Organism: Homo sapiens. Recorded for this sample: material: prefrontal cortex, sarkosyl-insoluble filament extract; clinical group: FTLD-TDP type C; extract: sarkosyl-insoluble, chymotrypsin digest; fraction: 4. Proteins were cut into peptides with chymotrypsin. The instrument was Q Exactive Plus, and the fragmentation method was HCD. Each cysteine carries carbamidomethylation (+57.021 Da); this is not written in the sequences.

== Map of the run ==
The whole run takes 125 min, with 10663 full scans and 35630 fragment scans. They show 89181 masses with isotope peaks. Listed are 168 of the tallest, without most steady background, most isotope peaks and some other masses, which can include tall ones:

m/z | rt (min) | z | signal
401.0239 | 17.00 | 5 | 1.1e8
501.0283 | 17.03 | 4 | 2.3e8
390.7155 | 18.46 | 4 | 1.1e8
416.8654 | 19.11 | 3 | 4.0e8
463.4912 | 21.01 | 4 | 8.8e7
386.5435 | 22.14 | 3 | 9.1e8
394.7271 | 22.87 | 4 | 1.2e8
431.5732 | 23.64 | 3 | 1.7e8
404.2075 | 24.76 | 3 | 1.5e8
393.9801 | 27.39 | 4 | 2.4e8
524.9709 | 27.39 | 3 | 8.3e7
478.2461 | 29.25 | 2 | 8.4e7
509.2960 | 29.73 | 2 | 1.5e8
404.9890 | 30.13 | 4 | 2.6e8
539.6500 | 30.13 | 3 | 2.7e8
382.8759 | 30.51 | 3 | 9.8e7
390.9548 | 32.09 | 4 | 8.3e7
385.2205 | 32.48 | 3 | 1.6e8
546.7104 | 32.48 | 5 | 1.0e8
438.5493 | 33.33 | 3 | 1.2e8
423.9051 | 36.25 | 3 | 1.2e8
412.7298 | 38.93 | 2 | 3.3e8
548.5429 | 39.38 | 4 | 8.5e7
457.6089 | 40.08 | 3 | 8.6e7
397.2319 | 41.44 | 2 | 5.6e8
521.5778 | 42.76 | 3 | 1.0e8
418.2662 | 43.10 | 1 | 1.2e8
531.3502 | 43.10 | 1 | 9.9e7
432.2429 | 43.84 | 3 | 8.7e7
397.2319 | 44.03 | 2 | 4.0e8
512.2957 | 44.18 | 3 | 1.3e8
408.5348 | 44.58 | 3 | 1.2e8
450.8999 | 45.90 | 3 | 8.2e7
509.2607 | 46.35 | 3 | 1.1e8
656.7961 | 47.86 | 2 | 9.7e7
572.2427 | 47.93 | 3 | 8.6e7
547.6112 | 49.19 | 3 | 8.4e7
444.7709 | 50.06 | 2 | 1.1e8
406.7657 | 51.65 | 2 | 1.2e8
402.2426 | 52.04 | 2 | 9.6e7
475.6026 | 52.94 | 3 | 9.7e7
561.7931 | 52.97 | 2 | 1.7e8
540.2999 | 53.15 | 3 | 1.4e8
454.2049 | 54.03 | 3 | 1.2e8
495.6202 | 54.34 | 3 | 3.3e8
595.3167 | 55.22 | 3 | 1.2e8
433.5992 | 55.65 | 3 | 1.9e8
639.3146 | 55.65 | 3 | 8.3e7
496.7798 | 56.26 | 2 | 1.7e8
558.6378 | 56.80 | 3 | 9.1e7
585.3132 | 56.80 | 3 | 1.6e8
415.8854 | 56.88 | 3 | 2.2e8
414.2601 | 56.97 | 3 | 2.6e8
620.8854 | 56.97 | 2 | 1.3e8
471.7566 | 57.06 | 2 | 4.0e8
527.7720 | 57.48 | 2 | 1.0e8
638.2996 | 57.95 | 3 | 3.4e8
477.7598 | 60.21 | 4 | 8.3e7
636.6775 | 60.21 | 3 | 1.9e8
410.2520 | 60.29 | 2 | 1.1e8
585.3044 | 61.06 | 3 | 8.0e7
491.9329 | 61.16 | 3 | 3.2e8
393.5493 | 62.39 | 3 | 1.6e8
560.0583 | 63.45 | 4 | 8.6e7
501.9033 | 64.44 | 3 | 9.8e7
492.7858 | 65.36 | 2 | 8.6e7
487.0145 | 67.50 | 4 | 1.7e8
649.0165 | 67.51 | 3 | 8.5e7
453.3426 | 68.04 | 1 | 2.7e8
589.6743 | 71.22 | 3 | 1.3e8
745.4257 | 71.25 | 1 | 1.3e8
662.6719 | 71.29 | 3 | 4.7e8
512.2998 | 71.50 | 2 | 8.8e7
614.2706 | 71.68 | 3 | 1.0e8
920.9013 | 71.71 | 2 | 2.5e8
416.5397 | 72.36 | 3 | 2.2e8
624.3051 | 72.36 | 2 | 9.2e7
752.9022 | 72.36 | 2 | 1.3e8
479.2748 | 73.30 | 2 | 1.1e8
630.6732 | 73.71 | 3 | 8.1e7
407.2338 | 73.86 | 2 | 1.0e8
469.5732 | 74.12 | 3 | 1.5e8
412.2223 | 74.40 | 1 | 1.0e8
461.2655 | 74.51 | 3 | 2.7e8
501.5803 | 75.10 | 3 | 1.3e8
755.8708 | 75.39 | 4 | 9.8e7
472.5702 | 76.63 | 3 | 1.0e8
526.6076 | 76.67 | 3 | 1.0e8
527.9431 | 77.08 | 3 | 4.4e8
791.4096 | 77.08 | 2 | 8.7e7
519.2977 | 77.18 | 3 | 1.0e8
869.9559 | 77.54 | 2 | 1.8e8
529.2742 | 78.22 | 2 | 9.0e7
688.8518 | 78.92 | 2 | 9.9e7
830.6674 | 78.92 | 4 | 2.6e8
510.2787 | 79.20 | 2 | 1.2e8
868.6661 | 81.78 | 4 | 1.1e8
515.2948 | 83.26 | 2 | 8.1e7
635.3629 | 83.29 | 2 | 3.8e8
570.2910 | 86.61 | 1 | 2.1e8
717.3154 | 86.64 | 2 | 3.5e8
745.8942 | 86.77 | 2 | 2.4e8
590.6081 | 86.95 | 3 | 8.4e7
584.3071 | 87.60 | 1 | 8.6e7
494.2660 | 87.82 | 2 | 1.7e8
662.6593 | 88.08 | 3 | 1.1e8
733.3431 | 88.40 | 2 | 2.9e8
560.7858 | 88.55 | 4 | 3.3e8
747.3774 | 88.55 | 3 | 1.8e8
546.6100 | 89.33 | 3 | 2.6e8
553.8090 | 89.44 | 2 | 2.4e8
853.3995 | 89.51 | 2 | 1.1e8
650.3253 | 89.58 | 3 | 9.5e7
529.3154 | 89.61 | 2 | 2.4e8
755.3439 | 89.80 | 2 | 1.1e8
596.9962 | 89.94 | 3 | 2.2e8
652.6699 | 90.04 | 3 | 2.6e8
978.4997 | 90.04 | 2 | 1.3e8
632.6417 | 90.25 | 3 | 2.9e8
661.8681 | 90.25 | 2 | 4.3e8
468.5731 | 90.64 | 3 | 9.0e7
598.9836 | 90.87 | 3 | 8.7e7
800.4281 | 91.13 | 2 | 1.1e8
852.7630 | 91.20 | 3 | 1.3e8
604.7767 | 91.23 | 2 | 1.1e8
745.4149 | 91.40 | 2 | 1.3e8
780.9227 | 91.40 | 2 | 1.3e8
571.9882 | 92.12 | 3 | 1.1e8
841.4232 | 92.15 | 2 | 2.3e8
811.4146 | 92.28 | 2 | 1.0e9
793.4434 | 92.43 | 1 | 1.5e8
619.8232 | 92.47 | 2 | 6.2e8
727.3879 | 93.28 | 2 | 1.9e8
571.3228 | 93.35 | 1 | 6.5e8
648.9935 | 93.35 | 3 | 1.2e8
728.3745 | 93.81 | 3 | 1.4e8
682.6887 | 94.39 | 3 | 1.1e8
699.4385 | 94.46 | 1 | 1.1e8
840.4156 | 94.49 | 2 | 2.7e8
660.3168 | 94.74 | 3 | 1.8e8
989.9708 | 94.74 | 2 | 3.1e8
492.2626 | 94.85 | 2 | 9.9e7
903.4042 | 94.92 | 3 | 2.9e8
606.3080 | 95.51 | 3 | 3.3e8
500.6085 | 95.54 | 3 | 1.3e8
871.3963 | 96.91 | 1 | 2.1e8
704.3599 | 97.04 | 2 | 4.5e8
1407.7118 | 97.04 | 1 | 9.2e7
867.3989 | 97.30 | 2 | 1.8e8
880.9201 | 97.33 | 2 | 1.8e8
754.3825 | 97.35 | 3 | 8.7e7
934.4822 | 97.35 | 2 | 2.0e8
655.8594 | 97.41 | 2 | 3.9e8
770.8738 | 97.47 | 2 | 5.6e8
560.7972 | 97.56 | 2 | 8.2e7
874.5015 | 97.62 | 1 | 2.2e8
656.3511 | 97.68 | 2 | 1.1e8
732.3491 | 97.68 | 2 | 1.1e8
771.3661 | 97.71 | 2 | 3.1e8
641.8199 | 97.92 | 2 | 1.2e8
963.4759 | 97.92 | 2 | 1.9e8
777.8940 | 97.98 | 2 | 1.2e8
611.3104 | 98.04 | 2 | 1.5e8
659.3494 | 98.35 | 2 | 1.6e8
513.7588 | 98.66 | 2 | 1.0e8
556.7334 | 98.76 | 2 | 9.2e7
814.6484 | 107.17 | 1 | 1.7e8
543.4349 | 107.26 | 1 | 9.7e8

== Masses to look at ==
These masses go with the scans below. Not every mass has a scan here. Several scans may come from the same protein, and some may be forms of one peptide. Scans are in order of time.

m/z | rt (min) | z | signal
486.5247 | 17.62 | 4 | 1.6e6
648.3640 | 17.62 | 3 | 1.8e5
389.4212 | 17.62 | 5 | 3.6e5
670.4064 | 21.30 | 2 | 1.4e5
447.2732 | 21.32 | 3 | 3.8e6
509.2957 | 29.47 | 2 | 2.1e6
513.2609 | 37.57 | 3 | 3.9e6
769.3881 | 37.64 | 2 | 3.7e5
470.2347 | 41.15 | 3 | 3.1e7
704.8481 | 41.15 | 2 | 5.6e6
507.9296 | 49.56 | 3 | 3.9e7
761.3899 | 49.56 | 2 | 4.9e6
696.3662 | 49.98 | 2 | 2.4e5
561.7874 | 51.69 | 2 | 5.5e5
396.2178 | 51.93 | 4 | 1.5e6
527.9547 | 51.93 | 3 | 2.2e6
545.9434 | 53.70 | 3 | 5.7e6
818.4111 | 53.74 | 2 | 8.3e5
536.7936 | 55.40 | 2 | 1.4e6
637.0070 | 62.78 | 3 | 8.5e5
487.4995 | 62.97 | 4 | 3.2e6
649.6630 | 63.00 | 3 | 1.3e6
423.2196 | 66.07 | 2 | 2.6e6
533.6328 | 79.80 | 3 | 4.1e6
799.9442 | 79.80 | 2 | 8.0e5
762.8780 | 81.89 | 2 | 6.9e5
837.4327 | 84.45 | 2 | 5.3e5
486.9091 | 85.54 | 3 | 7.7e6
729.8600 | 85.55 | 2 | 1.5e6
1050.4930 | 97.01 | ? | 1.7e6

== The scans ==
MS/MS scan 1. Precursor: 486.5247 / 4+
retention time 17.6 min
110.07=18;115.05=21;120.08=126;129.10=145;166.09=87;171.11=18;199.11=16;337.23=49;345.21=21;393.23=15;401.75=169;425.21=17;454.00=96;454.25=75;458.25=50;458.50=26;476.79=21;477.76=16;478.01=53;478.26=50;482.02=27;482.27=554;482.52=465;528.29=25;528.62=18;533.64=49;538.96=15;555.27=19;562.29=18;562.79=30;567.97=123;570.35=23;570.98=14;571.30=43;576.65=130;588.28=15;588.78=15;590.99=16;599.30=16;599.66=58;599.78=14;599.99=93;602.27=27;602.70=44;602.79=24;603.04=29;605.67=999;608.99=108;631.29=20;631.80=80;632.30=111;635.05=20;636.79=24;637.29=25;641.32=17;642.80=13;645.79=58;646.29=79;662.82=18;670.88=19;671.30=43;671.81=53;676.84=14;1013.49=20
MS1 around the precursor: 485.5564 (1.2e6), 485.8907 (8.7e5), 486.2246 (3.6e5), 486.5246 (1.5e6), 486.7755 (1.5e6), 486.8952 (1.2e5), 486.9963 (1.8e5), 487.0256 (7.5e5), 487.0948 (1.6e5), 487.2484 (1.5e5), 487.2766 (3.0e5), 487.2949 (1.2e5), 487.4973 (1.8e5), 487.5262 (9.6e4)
Leading candidate: KSEQIRAQAEERRKTL, high, 90%
Ion assignments: 199.11 is b2-NH3 | 337.23 is y5^2 | 393.23 is y6-NH3^2 | 401.75 is y6^2 | 482.02 is precursor-H2O^4 | 482.27 is precursor-NH3^4 | 482.52 is precursor-NH3^4 M+1 | 528.29 is b13^3 | 533.64 is y13^3 | 562.29 is b10-H2O^2 | 562.79 is b10-NH3^2 | 570.98 is b14^3 | 571.30 is b10^2 | 576.65 is y14^3 | 605.67 is y15^3

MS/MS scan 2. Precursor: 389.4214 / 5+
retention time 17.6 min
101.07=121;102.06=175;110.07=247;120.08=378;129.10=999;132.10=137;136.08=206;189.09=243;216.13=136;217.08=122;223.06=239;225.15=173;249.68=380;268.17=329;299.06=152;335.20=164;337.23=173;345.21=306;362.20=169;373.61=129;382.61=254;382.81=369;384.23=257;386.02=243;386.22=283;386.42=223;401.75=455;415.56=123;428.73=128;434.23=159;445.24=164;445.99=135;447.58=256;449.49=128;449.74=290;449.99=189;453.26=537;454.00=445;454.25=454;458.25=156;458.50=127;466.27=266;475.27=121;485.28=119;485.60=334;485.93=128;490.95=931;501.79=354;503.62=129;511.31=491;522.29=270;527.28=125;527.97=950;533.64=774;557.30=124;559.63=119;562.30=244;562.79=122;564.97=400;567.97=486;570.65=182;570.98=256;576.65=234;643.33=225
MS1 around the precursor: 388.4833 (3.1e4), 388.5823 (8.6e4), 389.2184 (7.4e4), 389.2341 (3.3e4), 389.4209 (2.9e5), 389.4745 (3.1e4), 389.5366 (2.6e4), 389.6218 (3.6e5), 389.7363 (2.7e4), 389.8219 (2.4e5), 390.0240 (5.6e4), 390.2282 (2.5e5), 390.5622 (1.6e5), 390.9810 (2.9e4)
The same neutral mass as scan 1, in a different charge state and at about the same time. Recurring here: that scan's b14^3, y5^2, y6^2, y13^3 and y14^3.
Leading candidate: KSEQIRAQAEERRKTL, very high, 99%
Ion assignments: 101.07 is imm Q | 102.06 is imm E | 132.10 is y1 | 216.13 is b2 | 225.15 is y5^3 | 268.17 is y6^3 | 337.23 is y5^2 | 386.02 is precursor-NH3^5 | 386.22 is precursor-NH3^5 M+1 | 386.42 is precursor-NH3^5 M+2 | 401.75 is y6^2 | 453.26 is y11^3 | 466.27 is y7^2 | 490.95 is y12^3 | 501.79 is y8^2 | 533.64 is y13^3 | 557.30 is y9-NH3^2 | 562.30 is b10-H2O^2 | 562.79 is b10-NH3^2 | 570.98 is b14^3 | 576.65 is y14^3

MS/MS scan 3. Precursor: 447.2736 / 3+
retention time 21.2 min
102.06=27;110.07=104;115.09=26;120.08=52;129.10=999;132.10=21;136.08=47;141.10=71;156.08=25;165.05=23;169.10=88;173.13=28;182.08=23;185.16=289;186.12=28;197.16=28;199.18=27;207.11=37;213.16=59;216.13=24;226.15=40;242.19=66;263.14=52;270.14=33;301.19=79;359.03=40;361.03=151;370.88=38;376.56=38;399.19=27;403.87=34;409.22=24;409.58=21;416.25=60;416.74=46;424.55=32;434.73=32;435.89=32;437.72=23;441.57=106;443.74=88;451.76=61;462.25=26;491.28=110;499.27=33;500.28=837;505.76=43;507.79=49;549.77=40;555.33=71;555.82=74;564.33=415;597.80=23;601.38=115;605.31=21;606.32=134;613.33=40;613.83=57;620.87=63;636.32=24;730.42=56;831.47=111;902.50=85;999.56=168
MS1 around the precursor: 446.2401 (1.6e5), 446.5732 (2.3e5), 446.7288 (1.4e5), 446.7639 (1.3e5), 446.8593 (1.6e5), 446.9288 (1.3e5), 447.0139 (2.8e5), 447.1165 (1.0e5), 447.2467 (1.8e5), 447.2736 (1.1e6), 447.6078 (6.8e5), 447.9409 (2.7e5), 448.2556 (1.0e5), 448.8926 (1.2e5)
Leading candidate: VLKPATEGKQRL, very high, 99%
Ion assignments: 102.06 is imm E | 132.10 is y1 | 141.10 is PA-CO internal | 169.10 is PA internal | 185.16 is a2 | 186.12 is GK internal | 213.16 is b2 | 226.15 is KP internal | 242.19 is LK internal | 270.14 is PAT internal | 301.19 is y5^2 | 376.56 is y10^3 | 399.19 is PATE internal | 451.76 is y8^2 | 491.28 is y9-H2O^2 | 500.28 is y9^2 | 555.33 is y10-H2O^2 | 555.82 is y10-NH3^2 | 564.33 is y10^2 | 601.38 is y5 | 620.87 is y11^2 | 730.42 is y6 | 831.47 is y7 | 902.50 is y8 | 999.56 is y9

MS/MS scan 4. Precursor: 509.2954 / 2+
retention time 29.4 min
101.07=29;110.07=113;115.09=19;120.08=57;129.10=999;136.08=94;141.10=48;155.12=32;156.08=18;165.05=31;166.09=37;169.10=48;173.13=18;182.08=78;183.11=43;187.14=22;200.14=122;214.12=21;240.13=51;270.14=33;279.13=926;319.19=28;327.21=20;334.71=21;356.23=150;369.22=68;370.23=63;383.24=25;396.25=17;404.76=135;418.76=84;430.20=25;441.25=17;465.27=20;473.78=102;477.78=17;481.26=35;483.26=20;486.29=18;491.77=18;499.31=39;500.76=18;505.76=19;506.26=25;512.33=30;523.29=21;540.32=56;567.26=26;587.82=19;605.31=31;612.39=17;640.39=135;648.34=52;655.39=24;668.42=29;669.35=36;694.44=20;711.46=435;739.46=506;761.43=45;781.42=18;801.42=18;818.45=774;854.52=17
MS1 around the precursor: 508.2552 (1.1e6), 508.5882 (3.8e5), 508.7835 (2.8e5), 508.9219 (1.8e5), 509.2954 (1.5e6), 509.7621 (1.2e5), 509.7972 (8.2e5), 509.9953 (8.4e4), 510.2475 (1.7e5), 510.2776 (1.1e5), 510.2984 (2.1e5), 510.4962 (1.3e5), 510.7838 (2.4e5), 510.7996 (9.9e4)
Leading candidate: AKGIRNVPY, very high, 99%
Ion assignments: 136.08 is imm Y | 182.08 is y1 | 183.11 is b2-NH3 | 200.14 is b2 | 214.12 is NV internal | 240.13 is b3-NH3 | 279.13 is y2 | 370.23 is b7^2 | 418.76 is b8^2 | 441.25 is GIRN internal | 465.27 is y8-NH3^2 | 473.78 is y8^2 | 612.39 is a6 | 640.39 is b6 | 648.34 is y5 | 711.46 is a7 | 739.46 is b7 | 761.43 is y6 | 801.42 is y7-NH3 | 818.45 is y7

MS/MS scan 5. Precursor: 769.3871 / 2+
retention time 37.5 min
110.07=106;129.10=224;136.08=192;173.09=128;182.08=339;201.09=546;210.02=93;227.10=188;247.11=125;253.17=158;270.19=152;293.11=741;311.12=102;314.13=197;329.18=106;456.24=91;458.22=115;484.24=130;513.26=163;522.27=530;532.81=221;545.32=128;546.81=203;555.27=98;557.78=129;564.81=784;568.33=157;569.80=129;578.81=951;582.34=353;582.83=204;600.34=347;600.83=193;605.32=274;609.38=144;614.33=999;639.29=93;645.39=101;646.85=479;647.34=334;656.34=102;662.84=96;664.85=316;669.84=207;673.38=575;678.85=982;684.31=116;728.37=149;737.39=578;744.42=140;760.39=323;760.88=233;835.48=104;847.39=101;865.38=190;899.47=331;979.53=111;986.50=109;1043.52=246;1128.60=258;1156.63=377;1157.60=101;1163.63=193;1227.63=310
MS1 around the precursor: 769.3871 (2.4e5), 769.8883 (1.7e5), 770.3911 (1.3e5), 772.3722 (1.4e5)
Leading candidate: LRKM[Oxidation]GAPESGLAEY, very high, 99%
Ion assignments: 136.08 is imm Y | 173.09 is AE-CO internal | 182.08 is y1 | 201.09 is AE internal | 227.10 is PE internal | 253.17 is b2-NH3 | 270.19 is b2 | 293.11 is y2-H2O | 311.12 is y2 | 314.13 is PES internal | 329.18 is SGLA internal | 484.24 is PESGL internal | 513.26 is b10-H2O^2 | 522.27 is b10^2 | 545.32 is b4 | 555.27 is PESGLA internal | 569.80 is b11-H2O^2 | 578.81 is b11^2 | 605.32 is b12-H2O^2 | 609.38 is b6-CH4SO | 614.33 is b12^2 | 639.29 is y6 | 645.39 is a6 | 669.84 is b13-H2O^2 | 673.38 is b6 | 678.85 is b13^2 | 737.39 is precursor-CH4SO^2 | 760.39 is precursor-H2O^2 | 760.88 is precursor-NH3^2 | 835.48 is b8-CH4SO | 847.39 is y8-H2O | 865.38 is y8 | 899.47 is b8 | 979.53 is b10-CH4SO | 986.50 is b9 | 1043.52 is b10 | 1156.63 is b11 | 1227.63 is b12

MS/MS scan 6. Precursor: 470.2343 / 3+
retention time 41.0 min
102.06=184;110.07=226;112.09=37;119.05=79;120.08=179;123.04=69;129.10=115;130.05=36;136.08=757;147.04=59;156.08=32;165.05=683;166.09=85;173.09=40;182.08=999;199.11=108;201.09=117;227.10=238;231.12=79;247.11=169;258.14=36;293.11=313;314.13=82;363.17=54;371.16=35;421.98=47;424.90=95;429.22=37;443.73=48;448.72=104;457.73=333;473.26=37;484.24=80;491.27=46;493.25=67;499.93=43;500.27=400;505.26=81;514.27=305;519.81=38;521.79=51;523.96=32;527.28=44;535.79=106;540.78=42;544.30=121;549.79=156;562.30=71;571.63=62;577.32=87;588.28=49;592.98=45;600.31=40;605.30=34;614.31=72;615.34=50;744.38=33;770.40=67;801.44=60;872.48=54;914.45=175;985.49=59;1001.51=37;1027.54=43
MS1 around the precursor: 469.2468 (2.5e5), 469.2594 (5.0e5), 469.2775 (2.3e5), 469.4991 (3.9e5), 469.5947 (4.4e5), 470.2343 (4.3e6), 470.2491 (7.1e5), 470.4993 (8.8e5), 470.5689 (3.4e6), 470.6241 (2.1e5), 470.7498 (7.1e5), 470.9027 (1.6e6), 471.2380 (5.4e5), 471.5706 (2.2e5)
Against scan 5, this peptide measures about 129.08 Da lighter. Recurring here: scan 5's y1. Moved by the same mass, divided by the ion's charge: scan 5's b6 to 544.30 (b5 here), b8 to 770.40 (b7 here), b10 to 914.45 (b9 here), b10^2 to 457.73 (b9^2 here), b11 to 1027.54 (b10 here).
Leading candidate: RKMGAPESGLAEY, very high, 99%
Ion assignments: 102.06 is imm E | 112.09 is imm R-NH3 | 136.08 is imm Y | 173.09 is AE-CO internal | 182.08 is y1 | 199.11 is PE-CO internal | 201.09 is AE internal | 227.10 is PE internal | 258.14 is SGL internal | 293.11 is y2-H2O | 314.13 is PES internal | 371.16 is PESG internal | 429.22 is b8^2 | 448.72 is b9-H2O^2 | 457.73 is b9^2 | 484.24 is PESGL internal | 505.26 is b10-H2O^2 | 514.27 is b10^2 | 527.28 is b5-NH3 | 540.78 is b11-H2O^2 | 544.30 is b5 | 549.79 is b11^2 | 605.30 is b12-H2O^2 | 614.31 is b12^2 | 770.40 is b7 | 914.45 is b9 | 1027.54 is b10

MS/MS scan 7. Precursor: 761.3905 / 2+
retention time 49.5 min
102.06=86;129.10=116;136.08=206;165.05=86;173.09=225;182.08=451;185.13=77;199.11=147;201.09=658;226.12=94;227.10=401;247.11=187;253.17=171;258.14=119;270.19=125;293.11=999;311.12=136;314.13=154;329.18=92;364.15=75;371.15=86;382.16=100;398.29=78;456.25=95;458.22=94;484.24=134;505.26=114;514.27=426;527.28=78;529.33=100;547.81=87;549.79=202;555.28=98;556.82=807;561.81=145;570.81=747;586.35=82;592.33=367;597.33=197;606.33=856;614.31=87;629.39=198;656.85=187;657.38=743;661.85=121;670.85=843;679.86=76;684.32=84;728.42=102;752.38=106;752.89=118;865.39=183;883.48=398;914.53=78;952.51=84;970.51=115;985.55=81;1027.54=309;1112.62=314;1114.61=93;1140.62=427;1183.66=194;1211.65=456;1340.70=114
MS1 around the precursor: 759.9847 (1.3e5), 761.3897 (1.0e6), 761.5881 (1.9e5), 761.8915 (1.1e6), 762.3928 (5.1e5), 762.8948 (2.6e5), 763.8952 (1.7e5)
Relative to scan 5, the neutral mass is about 15.99 Da lighter. Recurring here: scan 5's b2, y1, y2 and y8. Shifted by that mass: scan 5's b4 to 529.33, b6 to 657.38, b8 to 883.48, b9 to 970.51, b10 to 1027.54.
Leading candidate: LRKMGAPESGLAEY, very high, 99%
Ion assignments: 102.06 is imm E | 136.08 is imm Y | 173.09 is AE-CO internal | 182.08 is y1 | 185.13 is LA internal | 199.11 is PE-CO internal | 201.09 is AE internal | 226.12 is GAP internal | 227.10 is PE internal | 253.17 is b2-NH3 | 258.14 is SGL internal | 270.19 is b2 | 293.11 is y2-H2O | 311.12 is y2 | 314.13 is PES internal | 329.18 is SGLA internal | 364.15 is y3-H2O | 382.16 is y3 | 398.29 is b3 | 484.24 is PESGL internal | 505.26 is b10-H2O^2 | 514.27 is b10^2 | 529.33 is b4 | 555.28 is PESGLA internal | 561.81 is b11-H2O^2 | 570.81 is b11^2 | 586.35 is b5 | 597.33 is b12-H2O^2 | 606.33 is b12^2 | 629.39 is a6 | 657.38 is b6 | 661.85 is b13-H2O^2 | 670.85 is b13^2 | 752.38 is precursor-H2O^2 | 752.89 is precursor-H2O^2 M+1 | 865.39 is y8 | 883.48 is b8 | 952.51 is b9-H2O | 970.51 is b9 | 1027.54 is b10 | 1112.62 is a11 | 1140.62 is b11 | 1183.66 is a12 | 1211.65 is b12 | 1340.70 is b13

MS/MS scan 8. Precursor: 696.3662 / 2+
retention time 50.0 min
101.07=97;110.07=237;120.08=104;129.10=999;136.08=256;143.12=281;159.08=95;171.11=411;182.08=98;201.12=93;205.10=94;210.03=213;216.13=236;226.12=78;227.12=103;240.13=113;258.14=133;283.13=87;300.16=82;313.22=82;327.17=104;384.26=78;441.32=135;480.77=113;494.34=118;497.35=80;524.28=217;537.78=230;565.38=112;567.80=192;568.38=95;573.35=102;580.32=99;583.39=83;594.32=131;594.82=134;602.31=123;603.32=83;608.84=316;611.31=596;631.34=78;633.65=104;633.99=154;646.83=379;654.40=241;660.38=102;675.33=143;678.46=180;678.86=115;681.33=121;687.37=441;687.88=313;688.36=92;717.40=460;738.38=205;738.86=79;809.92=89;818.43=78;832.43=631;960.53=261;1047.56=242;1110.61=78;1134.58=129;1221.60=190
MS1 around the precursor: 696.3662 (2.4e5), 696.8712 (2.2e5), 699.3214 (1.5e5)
Leading candidate: VASSSKDGSVRIW, very high, 99%
Ion assignments: 143.12 is a2 | 159.08 is AS internal | 171.11 is b2 | 205.10 is y1 | 216.13 is SK internal | 240.13 is b3-H2O | 258.14 is b3 | 327.17 is b4-H2O | 480.77 is y8^2 | 524.28 is y9^2 | 537.78 is b11^2 | 567.80 is y10^2 | 573.35 is y4 | 594.32 is b12^2 | 594.82 is b12^2 M+1 | 602.31 is y11-H2O^2 | 611.31 is y11^2 | 646.83 is y12^2 | 660.38 is y5 | 675.33 is b7 | 687.37 is precursor-H2O^2 | 717.40 is y6 | 832.43 is y7 | 960.53 is y8 | 1047.56 is y9 | 1134.58 is y10 | 1221.60 is y11

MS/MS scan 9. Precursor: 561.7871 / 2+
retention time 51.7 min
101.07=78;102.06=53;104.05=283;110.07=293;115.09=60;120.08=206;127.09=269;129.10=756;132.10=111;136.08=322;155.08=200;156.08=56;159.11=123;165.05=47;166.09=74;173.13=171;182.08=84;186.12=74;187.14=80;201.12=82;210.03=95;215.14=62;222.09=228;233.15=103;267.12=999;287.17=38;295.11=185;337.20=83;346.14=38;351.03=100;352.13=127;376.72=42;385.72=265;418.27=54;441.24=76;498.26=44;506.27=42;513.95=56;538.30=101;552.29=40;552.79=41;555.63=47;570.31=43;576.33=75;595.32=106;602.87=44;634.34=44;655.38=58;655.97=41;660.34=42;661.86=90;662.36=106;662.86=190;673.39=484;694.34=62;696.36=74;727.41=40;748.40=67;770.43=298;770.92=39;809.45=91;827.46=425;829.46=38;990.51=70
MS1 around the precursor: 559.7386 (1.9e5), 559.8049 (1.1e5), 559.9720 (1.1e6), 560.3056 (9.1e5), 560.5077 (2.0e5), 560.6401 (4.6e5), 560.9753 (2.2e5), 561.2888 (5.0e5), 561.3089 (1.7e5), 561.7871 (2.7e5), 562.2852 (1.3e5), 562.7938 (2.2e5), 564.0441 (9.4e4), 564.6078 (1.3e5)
Leading candidate: MYGPPGTGKTL via the M+1 peak, very high, 99%
Ion assignments: 104.05 is imm M | 127.09 is GP-CO internal | 132.10 is y1 | 136.08 is imm Y | 155.08 is GP internal | 186.12 is GK internal | 215.14 is y2-H2O | 233.15 is y2 | 267.12 is a2 | 287.17 is TGK internal | 295.11 is b2 | 337.20 is y7^2 | 352.13 is b3 | 376.72 is y8-H2O^2 | 385.72 is y8^2 | 418.27 is y4 | 441.24 is PGTGK internal | 538.30 is PPGTGK internal | 552.29 is precursor-H2O^2 | 552.79 is precursor-H2O^2 M+1 | 576.33 is y6 | 655.38 is y7-H2O | 673.39 is y7 | 770.43 is y8 | 809.45 is y9-H2O | 827.46 is y9

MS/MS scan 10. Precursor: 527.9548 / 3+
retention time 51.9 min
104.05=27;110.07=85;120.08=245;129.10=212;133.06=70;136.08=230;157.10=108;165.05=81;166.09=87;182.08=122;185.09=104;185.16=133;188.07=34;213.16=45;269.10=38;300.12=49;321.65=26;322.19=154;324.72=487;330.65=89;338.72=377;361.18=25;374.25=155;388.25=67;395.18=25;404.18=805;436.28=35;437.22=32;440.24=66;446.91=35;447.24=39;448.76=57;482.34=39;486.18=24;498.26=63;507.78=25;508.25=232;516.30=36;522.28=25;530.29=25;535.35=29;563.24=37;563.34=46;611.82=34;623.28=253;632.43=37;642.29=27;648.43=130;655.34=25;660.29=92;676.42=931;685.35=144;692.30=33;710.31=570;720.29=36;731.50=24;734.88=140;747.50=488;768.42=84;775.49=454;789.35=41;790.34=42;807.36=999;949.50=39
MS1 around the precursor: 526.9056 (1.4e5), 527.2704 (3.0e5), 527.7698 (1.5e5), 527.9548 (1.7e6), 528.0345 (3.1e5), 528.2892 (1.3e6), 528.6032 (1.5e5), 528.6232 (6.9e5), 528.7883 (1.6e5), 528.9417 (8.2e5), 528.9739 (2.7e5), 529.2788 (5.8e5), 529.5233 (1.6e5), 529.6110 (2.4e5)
Leading candidate: IVIRGHVPSDADRF, very high, 99%
Ion assignments: 110.07 is imm H | 120.08 is imm F | 157.10 is PS-CO internal | 166.09 is y1 | 185.09 is PS internal | 185.16 is a2 | 213.16 is b2 | 300.12 is PSD internal | 322.19 is y2 | 338.72 is b6^2 | 388.25 is b7^2 | 395.18 is y7-H2O^2 | 404.18 is y7^2 | 437.22 is y3 | 482.34 is b4 | 486.18 is PSDAD internal | 508.25 is y4 | 522.28 is precursor-NH3^3 | 623.28 is y5 | 642.29 is PSDADR internal | 648.43 is a6 | 676.42 is b6 | 685.35 is y12^2 | 692.30 is y6-H2O | 710.31 is y6 | 734.88 is y13^2 | 747.50 is a7 | 775.49 is b7 | 789.35 is y7-H2O | 790.34 is y7-NH3 | 807.36 is y7

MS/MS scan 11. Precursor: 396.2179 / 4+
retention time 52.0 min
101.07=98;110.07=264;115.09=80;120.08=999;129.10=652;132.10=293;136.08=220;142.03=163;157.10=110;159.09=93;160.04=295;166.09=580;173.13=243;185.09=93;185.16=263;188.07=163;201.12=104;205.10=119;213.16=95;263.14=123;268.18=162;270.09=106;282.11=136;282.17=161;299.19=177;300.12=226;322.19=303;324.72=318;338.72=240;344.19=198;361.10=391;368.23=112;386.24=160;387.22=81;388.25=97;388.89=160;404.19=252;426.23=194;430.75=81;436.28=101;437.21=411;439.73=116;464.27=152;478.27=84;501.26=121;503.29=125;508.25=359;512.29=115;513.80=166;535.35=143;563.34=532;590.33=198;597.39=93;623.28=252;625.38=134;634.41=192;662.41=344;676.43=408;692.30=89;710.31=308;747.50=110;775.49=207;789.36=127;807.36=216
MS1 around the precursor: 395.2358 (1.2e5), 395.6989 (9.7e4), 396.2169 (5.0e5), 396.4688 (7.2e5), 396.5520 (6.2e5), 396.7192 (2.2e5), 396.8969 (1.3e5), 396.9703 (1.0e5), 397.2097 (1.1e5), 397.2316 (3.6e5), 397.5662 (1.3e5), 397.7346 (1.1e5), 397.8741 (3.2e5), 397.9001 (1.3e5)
Same neutral mass as scan 10, at another charge and at about the same time. The peaks in common include scan 10's y1, y2, y3, y4, y5, y6, y7 and y7^2.
Leading candidate: IVIRGHVPSDADRF, very high, 99%
Ion assignments: 110.07 is imm H | 120.08 is imm F | 166.09 is y1 | 185.16 is a2 | 213.16 is b2 | 282.11 is PSD-H2O internal | 300.12 is PSD internal | 322.19 is y2 | 338.72 is b6^2 | 388.25 is b7^2 | 404.19 is y7^2 | 437.21 is y3 | 464.27 is IRGH internal | 508.25 is y4 | 623.28 is y5 | 676.43 is b6 | 692.30 is y6-H2O | 710.31 is y6 | 747.50 is a7 | 775.49 is b7 | 789.36 is y7-H2O | 807.36 is y7

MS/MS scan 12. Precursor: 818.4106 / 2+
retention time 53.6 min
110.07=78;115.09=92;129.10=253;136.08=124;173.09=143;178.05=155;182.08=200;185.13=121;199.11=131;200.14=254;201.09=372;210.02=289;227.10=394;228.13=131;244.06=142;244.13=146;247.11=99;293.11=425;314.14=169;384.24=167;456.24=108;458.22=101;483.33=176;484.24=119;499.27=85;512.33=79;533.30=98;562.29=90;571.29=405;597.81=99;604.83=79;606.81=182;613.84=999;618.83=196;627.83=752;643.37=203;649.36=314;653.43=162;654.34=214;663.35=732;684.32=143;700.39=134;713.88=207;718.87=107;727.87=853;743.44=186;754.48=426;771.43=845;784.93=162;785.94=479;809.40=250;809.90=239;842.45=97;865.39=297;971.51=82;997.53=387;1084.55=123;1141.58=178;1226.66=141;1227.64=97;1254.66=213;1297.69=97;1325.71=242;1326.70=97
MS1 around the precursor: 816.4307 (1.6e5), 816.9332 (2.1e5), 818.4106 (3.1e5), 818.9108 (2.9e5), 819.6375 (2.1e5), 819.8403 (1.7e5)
Against scan 7, the neutral mass is about 114.04 Da heavier. Recurring here: scan 7's y1 and y8. Shifted by that mass: that scan's b2 to 384.24 (b3 here), b3 to 512.33 (b4 here), b4 to 643.37 (b5 here), b5 to 700.39 (b6 here), b6 to 771.43 (b7 here).
Leading candidate: NLRKMGAPESGLAEY, very high, 99%
Ion assignments: 136.08 is imm Y | 173.09 is AE-CO internal | 182.08 is y1 | 185.13 is LA internal | 199.11 is PE-CO internal | 200.14 is a2 | 201.09 is AE internal | 227.10 is PE internal | 228.13 is b2 | 293.11 is y2-H2O | 314.14 is PES internal | 384.24 is b3 | 484.24 is PESGL internal | 499.27 is b9^2 | 512.33 is b4 | 562.29 is b11-H2O^2 | 571.29 is b11^2 | 618.83 is b12-H2O^2 | 627.83 is b12^2 | 643.37 is b5 | 654.34 is b13-H2O^2 | 663.35 is b13^2 | 700.39 is b6 | 718.87 is b14-H2O^2 | 727.87 is b14^2 | 743.44 is a7 | 771.43 is b7 | 809.40 is precursor-H2O^2 | 809.90 is precursor-NH3^2 | 865.39 is y8 | 997.53 is b9 | 1084.55 is b10 | 1141.58 is b11 | 1254.66 is b12 | 1325.71 is b13

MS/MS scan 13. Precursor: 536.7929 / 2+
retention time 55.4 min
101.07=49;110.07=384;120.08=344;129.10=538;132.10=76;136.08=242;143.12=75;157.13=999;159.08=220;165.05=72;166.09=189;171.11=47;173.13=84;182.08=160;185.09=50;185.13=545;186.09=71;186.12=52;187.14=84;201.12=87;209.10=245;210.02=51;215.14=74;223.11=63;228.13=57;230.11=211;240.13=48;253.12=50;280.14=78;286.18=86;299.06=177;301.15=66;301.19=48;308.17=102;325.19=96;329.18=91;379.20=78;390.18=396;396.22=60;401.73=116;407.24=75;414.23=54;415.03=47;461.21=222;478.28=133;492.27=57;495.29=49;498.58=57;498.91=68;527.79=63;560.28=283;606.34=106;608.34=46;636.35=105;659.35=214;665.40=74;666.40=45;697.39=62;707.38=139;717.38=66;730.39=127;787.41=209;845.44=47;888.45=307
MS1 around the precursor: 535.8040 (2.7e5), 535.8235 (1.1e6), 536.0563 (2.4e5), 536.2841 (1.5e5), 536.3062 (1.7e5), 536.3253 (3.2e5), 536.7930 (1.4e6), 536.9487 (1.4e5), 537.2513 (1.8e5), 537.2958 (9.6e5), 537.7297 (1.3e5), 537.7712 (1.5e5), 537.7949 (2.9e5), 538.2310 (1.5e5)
Leading candidate: ALTGAVVAHAY, very high, 99%
Ion assignments: 110.07 is imm H | 136.08 is imm Y | 143.12 is AV-CO internal | 157.13 is a2 | 159.08 is TG internal | 171.11 is AV internal | 182.08 is y1 | 185.13 is b2 | 187.14 is LT-CO internal | 209.10 is AH internal | 215.14 is LT internal | 228.13 is GAV internal | 230.11 is TGA internal | 253.12 is y2 | 280.14 is AHA internal | 286.18 is b3 | 308.17 is VAH internal | 325.19 is b4-H2O | 329.18 is TGAV internal | 390.18 is y3 | 396.22 is b5-H2O | 401.73 is b9-H2O^2 | 407.24 is VVAH internal | 461.21 is y4 | 492.27 is y10-H2O^2 | 495.29 is b6-H2O | 527.79 is precursor-H2O^2 | 560.28 is y5 | 659.35 is y6 | 665.40 is b8-H2O | 730.39 is y7 | 787.41 is y8 | 888.45 is y9

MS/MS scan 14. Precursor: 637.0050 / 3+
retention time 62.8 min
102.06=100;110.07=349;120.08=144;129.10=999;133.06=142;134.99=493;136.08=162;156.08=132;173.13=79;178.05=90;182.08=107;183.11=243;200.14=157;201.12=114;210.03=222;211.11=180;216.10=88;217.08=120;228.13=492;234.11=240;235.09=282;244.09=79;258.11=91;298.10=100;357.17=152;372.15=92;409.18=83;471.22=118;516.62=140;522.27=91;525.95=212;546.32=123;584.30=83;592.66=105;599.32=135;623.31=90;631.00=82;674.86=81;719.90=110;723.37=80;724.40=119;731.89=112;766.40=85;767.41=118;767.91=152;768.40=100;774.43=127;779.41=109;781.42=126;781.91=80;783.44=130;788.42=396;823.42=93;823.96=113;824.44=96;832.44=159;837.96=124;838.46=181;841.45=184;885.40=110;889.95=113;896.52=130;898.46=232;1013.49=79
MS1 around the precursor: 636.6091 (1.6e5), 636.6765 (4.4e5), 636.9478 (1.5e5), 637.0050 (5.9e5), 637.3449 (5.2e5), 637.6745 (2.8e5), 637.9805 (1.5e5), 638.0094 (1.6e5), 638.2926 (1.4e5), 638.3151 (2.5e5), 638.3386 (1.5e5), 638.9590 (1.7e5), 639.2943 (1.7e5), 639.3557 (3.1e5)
Leading candidate: NEQVKAIKELGDHVTN[Deamidated]L, low, 40% or another sequence or form, low, 60%
Ion assignments: 102.06 is imm E | 110.07 is imm H | 216.10 is a2 | 244.09 is b2 | 372.15 is b3 | 471.22 is b4 | 584.30 is y5 | 599.32 is b5 | 631.00 is precursor-H2O^3 | 719.90 is y13^2 | 723.37 is b13-NH3^2 | 731.89 is b13^2 | 766.40 is b7-NH3 | 781.42 is b14^2 | 783.44 is b7

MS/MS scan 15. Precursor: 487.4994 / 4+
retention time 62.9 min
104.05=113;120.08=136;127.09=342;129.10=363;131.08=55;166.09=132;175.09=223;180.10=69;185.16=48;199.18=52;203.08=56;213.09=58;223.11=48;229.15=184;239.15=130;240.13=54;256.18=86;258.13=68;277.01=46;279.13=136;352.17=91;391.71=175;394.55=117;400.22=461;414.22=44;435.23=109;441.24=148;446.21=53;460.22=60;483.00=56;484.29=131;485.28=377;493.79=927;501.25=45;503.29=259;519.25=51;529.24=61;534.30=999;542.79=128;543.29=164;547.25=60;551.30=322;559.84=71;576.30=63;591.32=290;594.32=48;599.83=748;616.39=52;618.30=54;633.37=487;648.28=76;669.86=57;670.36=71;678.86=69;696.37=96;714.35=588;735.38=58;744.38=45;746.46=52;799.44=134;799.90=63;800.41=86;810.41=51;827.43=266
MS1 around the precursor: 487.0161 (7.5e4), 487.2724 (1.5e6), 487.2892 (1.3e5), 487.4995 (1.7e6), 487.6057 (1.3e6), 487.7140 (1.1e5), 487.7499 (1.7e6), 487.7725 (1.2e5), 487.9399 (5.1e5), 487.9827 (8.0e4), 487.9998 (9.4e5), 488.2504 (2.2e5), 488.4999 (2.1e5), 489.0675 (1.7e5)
Leading candidate: AMKEMGTPDVRIDTRLN, very high, 99%
Ion assignments: 104.05 is imm M | 175.09 is a2 | 203.08 is b2 | 213.09 is PD internal | 256.18 is VR internal | 400.22 is y10^3 | 446.21 is KEMG internal | 460.22 is b4 | 483.00 is precursor-H2O^4 | 484.29 is DVRI internal | 485.28 is y4-H2O | 493.79 is y8^2 | 503.29 is y4 | 542.79 is y9-NH3^2 | 551.30 is y9^2 | 591.32 is y10-NH3^2 | 599.83 is y10^2 | 648.28 is b6 | 669.86 is y12-H2O^2 | 670.36 is y12-H2O^2 M+1 | 678.86 is y12^2 | 696.37 is PDVRID internal | 735.38 is y13-H2O^2 | 744.38 is y13^2 | 799.90 is y14-H2O^2

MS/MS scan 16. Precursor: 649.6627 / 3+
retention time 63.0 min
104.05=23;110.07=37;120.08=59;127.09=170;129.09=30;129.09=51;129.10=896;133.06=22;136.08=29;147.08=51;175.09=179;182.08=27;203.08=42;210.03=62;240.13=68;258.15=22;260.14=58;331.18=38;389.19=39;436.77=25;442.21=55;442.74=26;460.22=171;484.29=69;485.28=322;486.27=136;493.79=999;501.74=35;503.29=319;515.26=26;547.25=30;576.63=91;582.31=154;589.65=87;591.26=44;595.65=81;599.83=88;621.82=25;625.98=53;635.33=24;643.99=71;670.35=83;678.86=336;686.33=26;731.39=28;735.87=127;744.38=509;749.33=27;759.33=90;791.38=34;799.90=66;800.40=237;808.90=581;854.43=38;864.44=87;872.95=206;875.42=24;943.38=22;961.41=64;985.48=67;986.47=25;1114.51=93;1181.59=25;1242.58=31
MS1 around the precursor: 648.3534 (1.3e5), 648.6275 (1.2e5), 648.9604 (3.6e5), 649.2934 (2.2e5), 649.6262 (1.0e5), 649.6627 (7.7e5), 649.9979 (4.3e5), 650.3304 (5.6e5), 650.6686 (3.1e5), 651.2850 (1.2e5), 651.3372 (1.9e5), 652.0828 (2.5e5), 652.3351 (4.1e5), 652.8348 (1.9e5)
Same neutral mass as scan 15, in a different charge state and at about the same time. The peaks in common include scan 15's b2, b4, y4, y8^2, y10^2, y12^2 and y13^2.
Leading candidate: AMKEMGTPDVRIDTRLN, very high, 99%
Ion assignments: 104.05 is imm M | 133.06 is y1 | 175.09 is a2 | 203.08 is b2 | 240.13 is KE-H2O internal | 258.15 is KE internal | 260.14 is MK internal | 331.18 is b3 | 389.19 is MKE internal | 442.21 is b4-H2O | 460.22 is b4 | 484.29 is DVRI internal | 485.28 is y4-H2O | 486.27 is y4-NH3 | 493.79 is y8^2 | 503.29 is y4 | 582.31 is y15^3 | 591.26 is b5 | 599.83 is y10^2 | 625.98 is y16^3 | 643.99 is precursor-NH3^3 | 670.35 is y12-NH3^2 | 678.86 is y12^2 | 735.87 is y13-NH3^2 | 744.38 is y13^2 | 749.33 is b7 | 799.90 is y14-H2O^2 | 800.40 is y14-NH3^2 | 808.90 is y14^2 | 864.44 is y15-NH3^2 | 872.95 is y15^2 | 961.41 is b9

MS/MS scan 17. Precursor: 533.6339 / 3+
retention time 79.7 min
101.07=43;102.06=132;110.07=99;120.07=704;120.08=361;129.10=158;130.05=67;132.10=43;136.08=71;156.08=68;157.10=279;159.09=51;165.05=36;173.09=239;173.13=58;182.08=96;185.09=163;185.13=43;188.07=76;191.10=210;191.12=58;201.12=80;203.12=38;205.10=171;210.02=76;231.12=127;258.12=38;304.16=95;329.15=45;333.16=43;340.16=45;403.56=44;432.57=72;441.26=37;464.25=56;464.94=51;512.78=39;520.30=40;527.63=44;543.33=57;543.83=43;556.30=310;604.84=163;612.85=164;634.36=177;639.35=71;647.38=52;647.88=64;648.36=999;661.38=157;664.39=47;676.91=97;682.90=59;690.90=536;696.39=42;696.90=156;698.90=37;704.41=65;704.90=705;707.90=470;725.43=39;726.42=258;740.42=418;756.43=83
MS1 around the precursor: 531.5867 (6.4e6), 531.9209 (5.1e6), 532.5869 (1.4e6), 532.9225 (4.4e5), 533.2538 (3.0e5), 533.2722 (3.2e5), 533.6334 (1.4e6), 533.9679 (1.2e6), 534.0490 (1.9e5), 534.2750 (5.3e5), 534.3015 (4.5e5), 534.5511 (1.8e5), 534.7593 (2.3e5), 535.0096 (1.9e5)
Leading candidate: SPSLEARVRDIAIAT, very high, 99%
Ion assignments: 102.06 is y1-H2O | 120.07 is y1 | 157.10 is a2 | 173.09 is y2-H2O | 173.13 is SL-CO internal | 185.09 is b2 | 185.13 is IA internal | 191.10 is y2 | 201.12 is SL internal | 527.63 is precursor-H2O^3 | 556.30 is b10^2 | 639.35 is b12-H2O^2 | 648.36 is b12^2 | 664.39 is y12^2 | 698.90 is y13-H2O^2 | 704.90 is b13^2 | 707.90 is y13^2 | 740.42 is b14^2 | 756.43 is y14^2

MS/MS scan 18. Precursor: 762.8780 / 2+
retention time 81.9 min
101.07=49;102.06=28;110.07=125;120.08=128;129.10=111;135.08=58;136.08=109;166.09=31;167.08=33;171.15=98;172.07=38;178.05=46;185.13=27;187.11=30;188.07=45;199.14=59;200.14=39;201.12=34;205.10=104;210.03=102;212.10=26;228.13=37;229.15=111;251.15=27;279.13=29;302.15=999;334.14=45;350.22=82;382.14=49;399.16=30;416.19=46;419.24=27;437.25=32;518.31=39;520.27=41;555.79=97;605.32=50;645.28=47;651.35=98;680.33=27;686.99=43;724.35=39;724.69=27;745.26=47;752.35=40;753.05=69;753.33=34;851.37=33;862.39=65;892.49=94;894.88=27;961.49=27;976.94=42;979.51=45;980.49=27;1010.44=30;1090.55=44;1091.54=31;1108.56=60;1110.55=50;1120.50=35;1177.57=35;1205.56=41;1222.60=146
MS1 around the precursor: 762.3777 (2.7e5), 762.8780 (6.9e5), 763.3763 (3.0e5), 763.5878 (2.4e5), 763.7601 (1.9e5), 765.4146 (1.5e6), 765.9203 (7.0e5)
Leading candidate: VLHSVDLQSENPW via the M+1 peak, very high, 99%
Ion assignments: 101.07 is imm Q | 102.06 is imm E | 110.07 is imm H | 187.11 is SV internal | 205.10 is y1 | 212.10 is NP internal | 251.15 is LH internal | 302.15 is y2 | 350.22 is b3 | 399.16 is y3-NH3 | 416.19 is y3 | 419.24 is b4-H2O | 437.25 is b4 | 518.31 is b5-H2O | 651.35 is b6 | 892.49 is b8 | 979.51 is b9 | 1090.55 is b10-H2O | 1091.54 is b10-NH3 | 1108.56 is b10 | 1222.60 is b11

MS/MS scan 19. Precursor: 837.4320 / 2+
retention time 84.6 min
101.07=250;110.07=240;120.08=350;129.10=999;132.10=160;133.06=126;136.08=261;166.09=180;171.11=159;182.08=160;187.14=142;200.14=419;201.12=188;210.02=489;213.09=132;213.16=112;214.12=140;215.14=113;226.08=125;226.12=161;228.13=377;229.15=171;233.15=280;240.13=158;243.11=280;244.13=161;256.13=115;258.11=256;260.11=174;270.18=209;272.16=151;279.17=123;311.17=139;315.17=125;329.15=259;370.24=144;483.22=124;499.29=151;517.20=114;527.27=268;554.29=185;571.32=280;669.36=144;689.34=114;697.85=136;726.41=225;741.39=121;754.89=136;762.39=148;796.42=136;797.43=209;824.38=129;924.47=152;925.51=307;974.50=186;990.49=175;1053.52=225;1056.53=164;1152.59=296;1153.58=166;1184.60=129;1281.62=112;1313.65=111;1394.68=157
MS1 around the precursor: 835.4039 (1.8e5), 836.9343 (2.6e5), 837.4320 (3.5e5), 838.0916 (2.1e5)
Leading candidate: AKDALNLAQMQEQTL, very high, 99%
Ion assignments: 101.07 is imm Q | 132.10 is y1 | 200.14 is b2 | 215.14 is y2-H2O | 233.15 is y2 | 315.17 is b3 | 499.29 is b5 | 726.41 is b7 | 925.51 is b9 | 1184.60 is b11 | 1313.65 is b12

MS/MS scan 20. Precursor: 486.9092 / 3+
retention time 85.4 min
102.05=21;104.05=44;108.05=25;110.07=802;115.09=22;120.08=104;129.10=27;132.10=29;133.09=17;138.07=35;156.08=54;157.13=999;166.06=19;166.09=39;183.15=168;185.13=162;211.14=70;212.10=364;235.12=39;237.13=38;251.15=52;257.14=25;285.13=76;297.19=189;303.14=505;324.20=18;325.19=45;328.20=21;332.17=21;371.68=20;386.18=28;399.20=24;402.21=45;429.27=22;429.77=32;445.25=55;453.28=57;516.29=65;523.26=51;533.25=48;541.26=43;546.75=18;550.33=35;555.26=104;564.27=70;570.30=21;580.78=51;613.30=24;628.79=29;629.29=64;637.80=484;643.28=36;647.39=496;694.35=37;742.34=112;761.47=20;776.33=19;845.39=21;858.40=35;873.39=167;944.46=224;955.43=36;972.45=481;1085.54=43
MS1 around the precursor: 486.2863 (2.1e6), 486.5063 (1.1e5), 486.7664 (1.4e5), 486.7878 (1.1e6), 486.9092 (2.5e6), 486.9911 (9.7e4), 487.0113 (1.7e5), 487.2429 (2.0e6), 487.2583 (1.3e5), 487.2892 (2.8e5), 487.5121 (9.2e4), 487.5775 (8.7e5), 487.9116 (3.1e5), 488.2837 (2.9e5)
Leading candidate: AINDRINEMVHF, very high, 99%
Ion assignments: 102.05 is imm E | 104.05 is imm M | 110.07 is imm H | 120.08 is imm F | 157.13 is a2 | 166.09 is y1 | 185.13 is b2 | 237.13 is VH internal | 285.13 is y2-H2O | 303.14 is y2 | 386.18 is NDR internal | 402.21 is y3 | 523.26 is y8^2 | 533.25 is y4 | 570.30 is b5 | 580.78 is y9^2 | 628.79 is y10-H2O^2 | 629.29 is y10-NH3^2 | 637.80 is y10^2 | 694.35 is y11^2 | 776.33 is y6

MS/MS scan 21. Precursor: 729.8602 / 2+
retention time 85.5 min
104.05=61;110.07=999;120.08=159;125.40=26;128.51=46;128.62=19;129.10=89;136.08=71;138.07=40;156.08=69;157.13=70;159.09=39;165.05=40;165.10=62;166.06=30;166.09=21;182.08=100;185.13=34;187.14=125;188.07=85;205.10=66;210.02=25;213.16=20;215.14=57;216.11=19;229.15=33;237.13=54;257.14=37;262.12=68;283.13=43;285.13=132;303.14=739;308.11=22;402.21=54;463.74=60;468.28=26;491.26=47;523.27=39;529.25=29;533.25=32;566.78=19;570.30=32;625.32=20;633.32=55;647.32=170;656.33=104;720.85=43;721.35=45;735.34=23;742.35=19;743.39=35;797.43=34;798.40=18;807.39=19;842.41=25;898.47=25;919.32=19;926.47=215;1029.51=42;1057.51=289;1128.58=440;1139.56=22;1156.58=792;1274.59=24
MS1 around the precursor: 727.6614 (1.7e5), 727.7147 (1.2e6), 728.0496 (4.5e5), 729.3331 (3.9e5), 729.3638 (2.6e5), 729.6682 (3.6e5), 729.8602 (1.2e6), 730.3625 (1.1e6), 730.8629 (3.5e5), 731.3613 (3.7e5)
The same neutral mass as scan 20, at another charge and at about the same time. Shared peaks include scan 20's b2, b5, y1, y2, y3, y4 and y8^2.
Leading candidate: AINDRINEMVHF, very high, 99%
Ion assignments: 104.05 is imm M | 110.07 is imm H | 120.08 is imm F | 157.13 is a2 | 166.09 is y1 | 185.13 is b2 | 237.13 is VH internal | 285.13 is y2-H2O | 303.14 is y2 | 402.21 is y3 | 463.74 is b8^2 | 523.27 is y8^2 | 533.25 is y4 | 570.30 is b5 | 647.32 is b11^2 | 720.85 is precursor-H2O^2 | 721.35 is precursor-NH3^2 | 797.43 is b7 | 898.47 is a8 | 926.47 is b8 | 1029.51 is a9 | 1057.51 is b9 | 1128.58 is a10 | 1156.58 is b10 | 1274.59 is y10

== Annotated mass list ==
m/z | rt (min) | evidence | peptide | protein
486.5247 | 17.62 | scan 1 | KSEQIRAQAEERRKTL | ATAD3A (or a close relative)
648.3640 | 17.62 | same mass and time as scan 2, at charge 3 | KSEQIRAQAEERRKTL | ATAD3A (or a close relative)
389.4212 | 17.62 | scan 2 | KSEQIRAQAEERRKTL | ATAD3A (or a close relative)
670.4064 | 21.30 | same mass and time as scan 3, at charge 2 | VLKPATEGKQRL | ATAD3A
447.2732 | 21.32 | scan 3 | VLKPATEGKQRL | ATAD3A
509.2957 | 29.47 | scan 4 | AKGIRNVPY | RPL31
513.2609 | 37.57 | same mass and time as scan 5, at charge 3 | LRKM[Oxidation]GAPESGLAEY | FTH1
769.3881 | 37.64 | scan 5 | LRKM[Oxidation]GAPESGLAEY | FTH1
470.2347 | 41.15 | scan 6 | RKMGAPESGLAEY | FTH1
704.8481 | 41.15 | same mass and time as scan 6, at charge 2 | RKMGAPESGLAEY | FTH1
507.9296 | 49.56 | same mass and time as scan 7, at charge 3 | LRKMGAPESGLAEY | FTH1
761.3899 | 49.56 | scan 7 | LRKMGAPESGLAEY | FTH1
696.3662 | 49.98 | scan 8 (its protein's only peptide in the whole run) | VASSSKDGSVRIW | NLE1 (rests on one peptide)
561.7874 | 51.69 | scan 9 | MYGPPGTGKTL via the M+1 peak | ATAD3A (or a close relative)
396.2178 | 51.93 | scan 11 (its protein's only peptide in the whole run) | IVIRGHVPSDADRF | LGALS8 (rests on one peptide)
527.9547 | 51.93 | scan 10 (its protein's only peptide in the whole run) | IVIRGHVPSDADRF | LGALS8 (rests on one peptide)
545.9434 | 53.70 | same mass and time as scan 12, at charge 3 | NLRKMGAPESGLAEY | FTH1
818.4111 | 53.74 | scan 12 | NLRKMGAPESGLAEY | FTH1
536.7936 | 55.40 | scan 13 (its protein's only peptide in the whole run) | ALTGAVVAHAY | SYVN1 (rests on one peptide)
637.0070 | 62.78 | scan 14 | NEQVKAIKELGDHVTN[Deamidated]L (only a guess) | FTH1, if the peptide is right
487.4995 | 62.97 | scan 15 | AMKEMGTPDVRIDTRLN | RPL31
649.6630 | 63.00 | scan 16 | AMKEMGTPDVRIDTRLN | RPL31
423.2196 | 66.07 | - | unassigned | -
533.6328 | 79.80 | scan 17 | SPSLEARVRDIAIAT | ATAD3A (or a close relative)
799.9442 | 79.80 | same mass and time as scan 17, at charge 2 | SPSLEARVRDIAIAT | ATAD3A (or a close relative)
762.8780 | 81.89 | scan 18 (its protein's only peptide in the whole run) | VLHSVDLQSENPW via the M+1 peak | SYVN1 (rests on one peptide)
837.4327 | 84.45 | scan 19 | AKDALNLAQMQEQTL | ATAD3A
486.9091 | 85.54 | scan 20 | AINDRINEMVHF | ATAD3A
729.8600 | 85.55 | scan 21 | AINDRINEMVHF | ATAD3A
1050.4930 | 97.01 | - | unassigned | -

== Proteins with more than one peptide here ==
- Scans 1, 2, 3, 9, 17, 19, 20 and 21: 6 peptides of ATPase family AAA domain-containing protein 3A (ATAD3A, Q9NVI7). These scans cover residues 71-85, 104-119, 321-335, 350-360, 462-473 and 493-504 of its 586 residues. 3 of the peptides could also come from a close relative.
- Scans 4, 15 and 16: 2 peptides of Large ribosomal subunit protein eL31 (RPL31, P62899). These scans cover residues 53-69 and 74-82 of its 125 residues.
- Scans 5, 6, 7 and 12: 3 peptides of Ferritin heavy chain (FTH1, P02794). These scans cover residues 155-169 of its 183 residues. Scan 14 may belong here too.
- Scans 13 and 18: 2 peptides of E3 ubiquitin-protein ligase synoviolin (SYVN1, Q86TM6). These scans cover residues 13-23 and 193-205 of its 617 residues.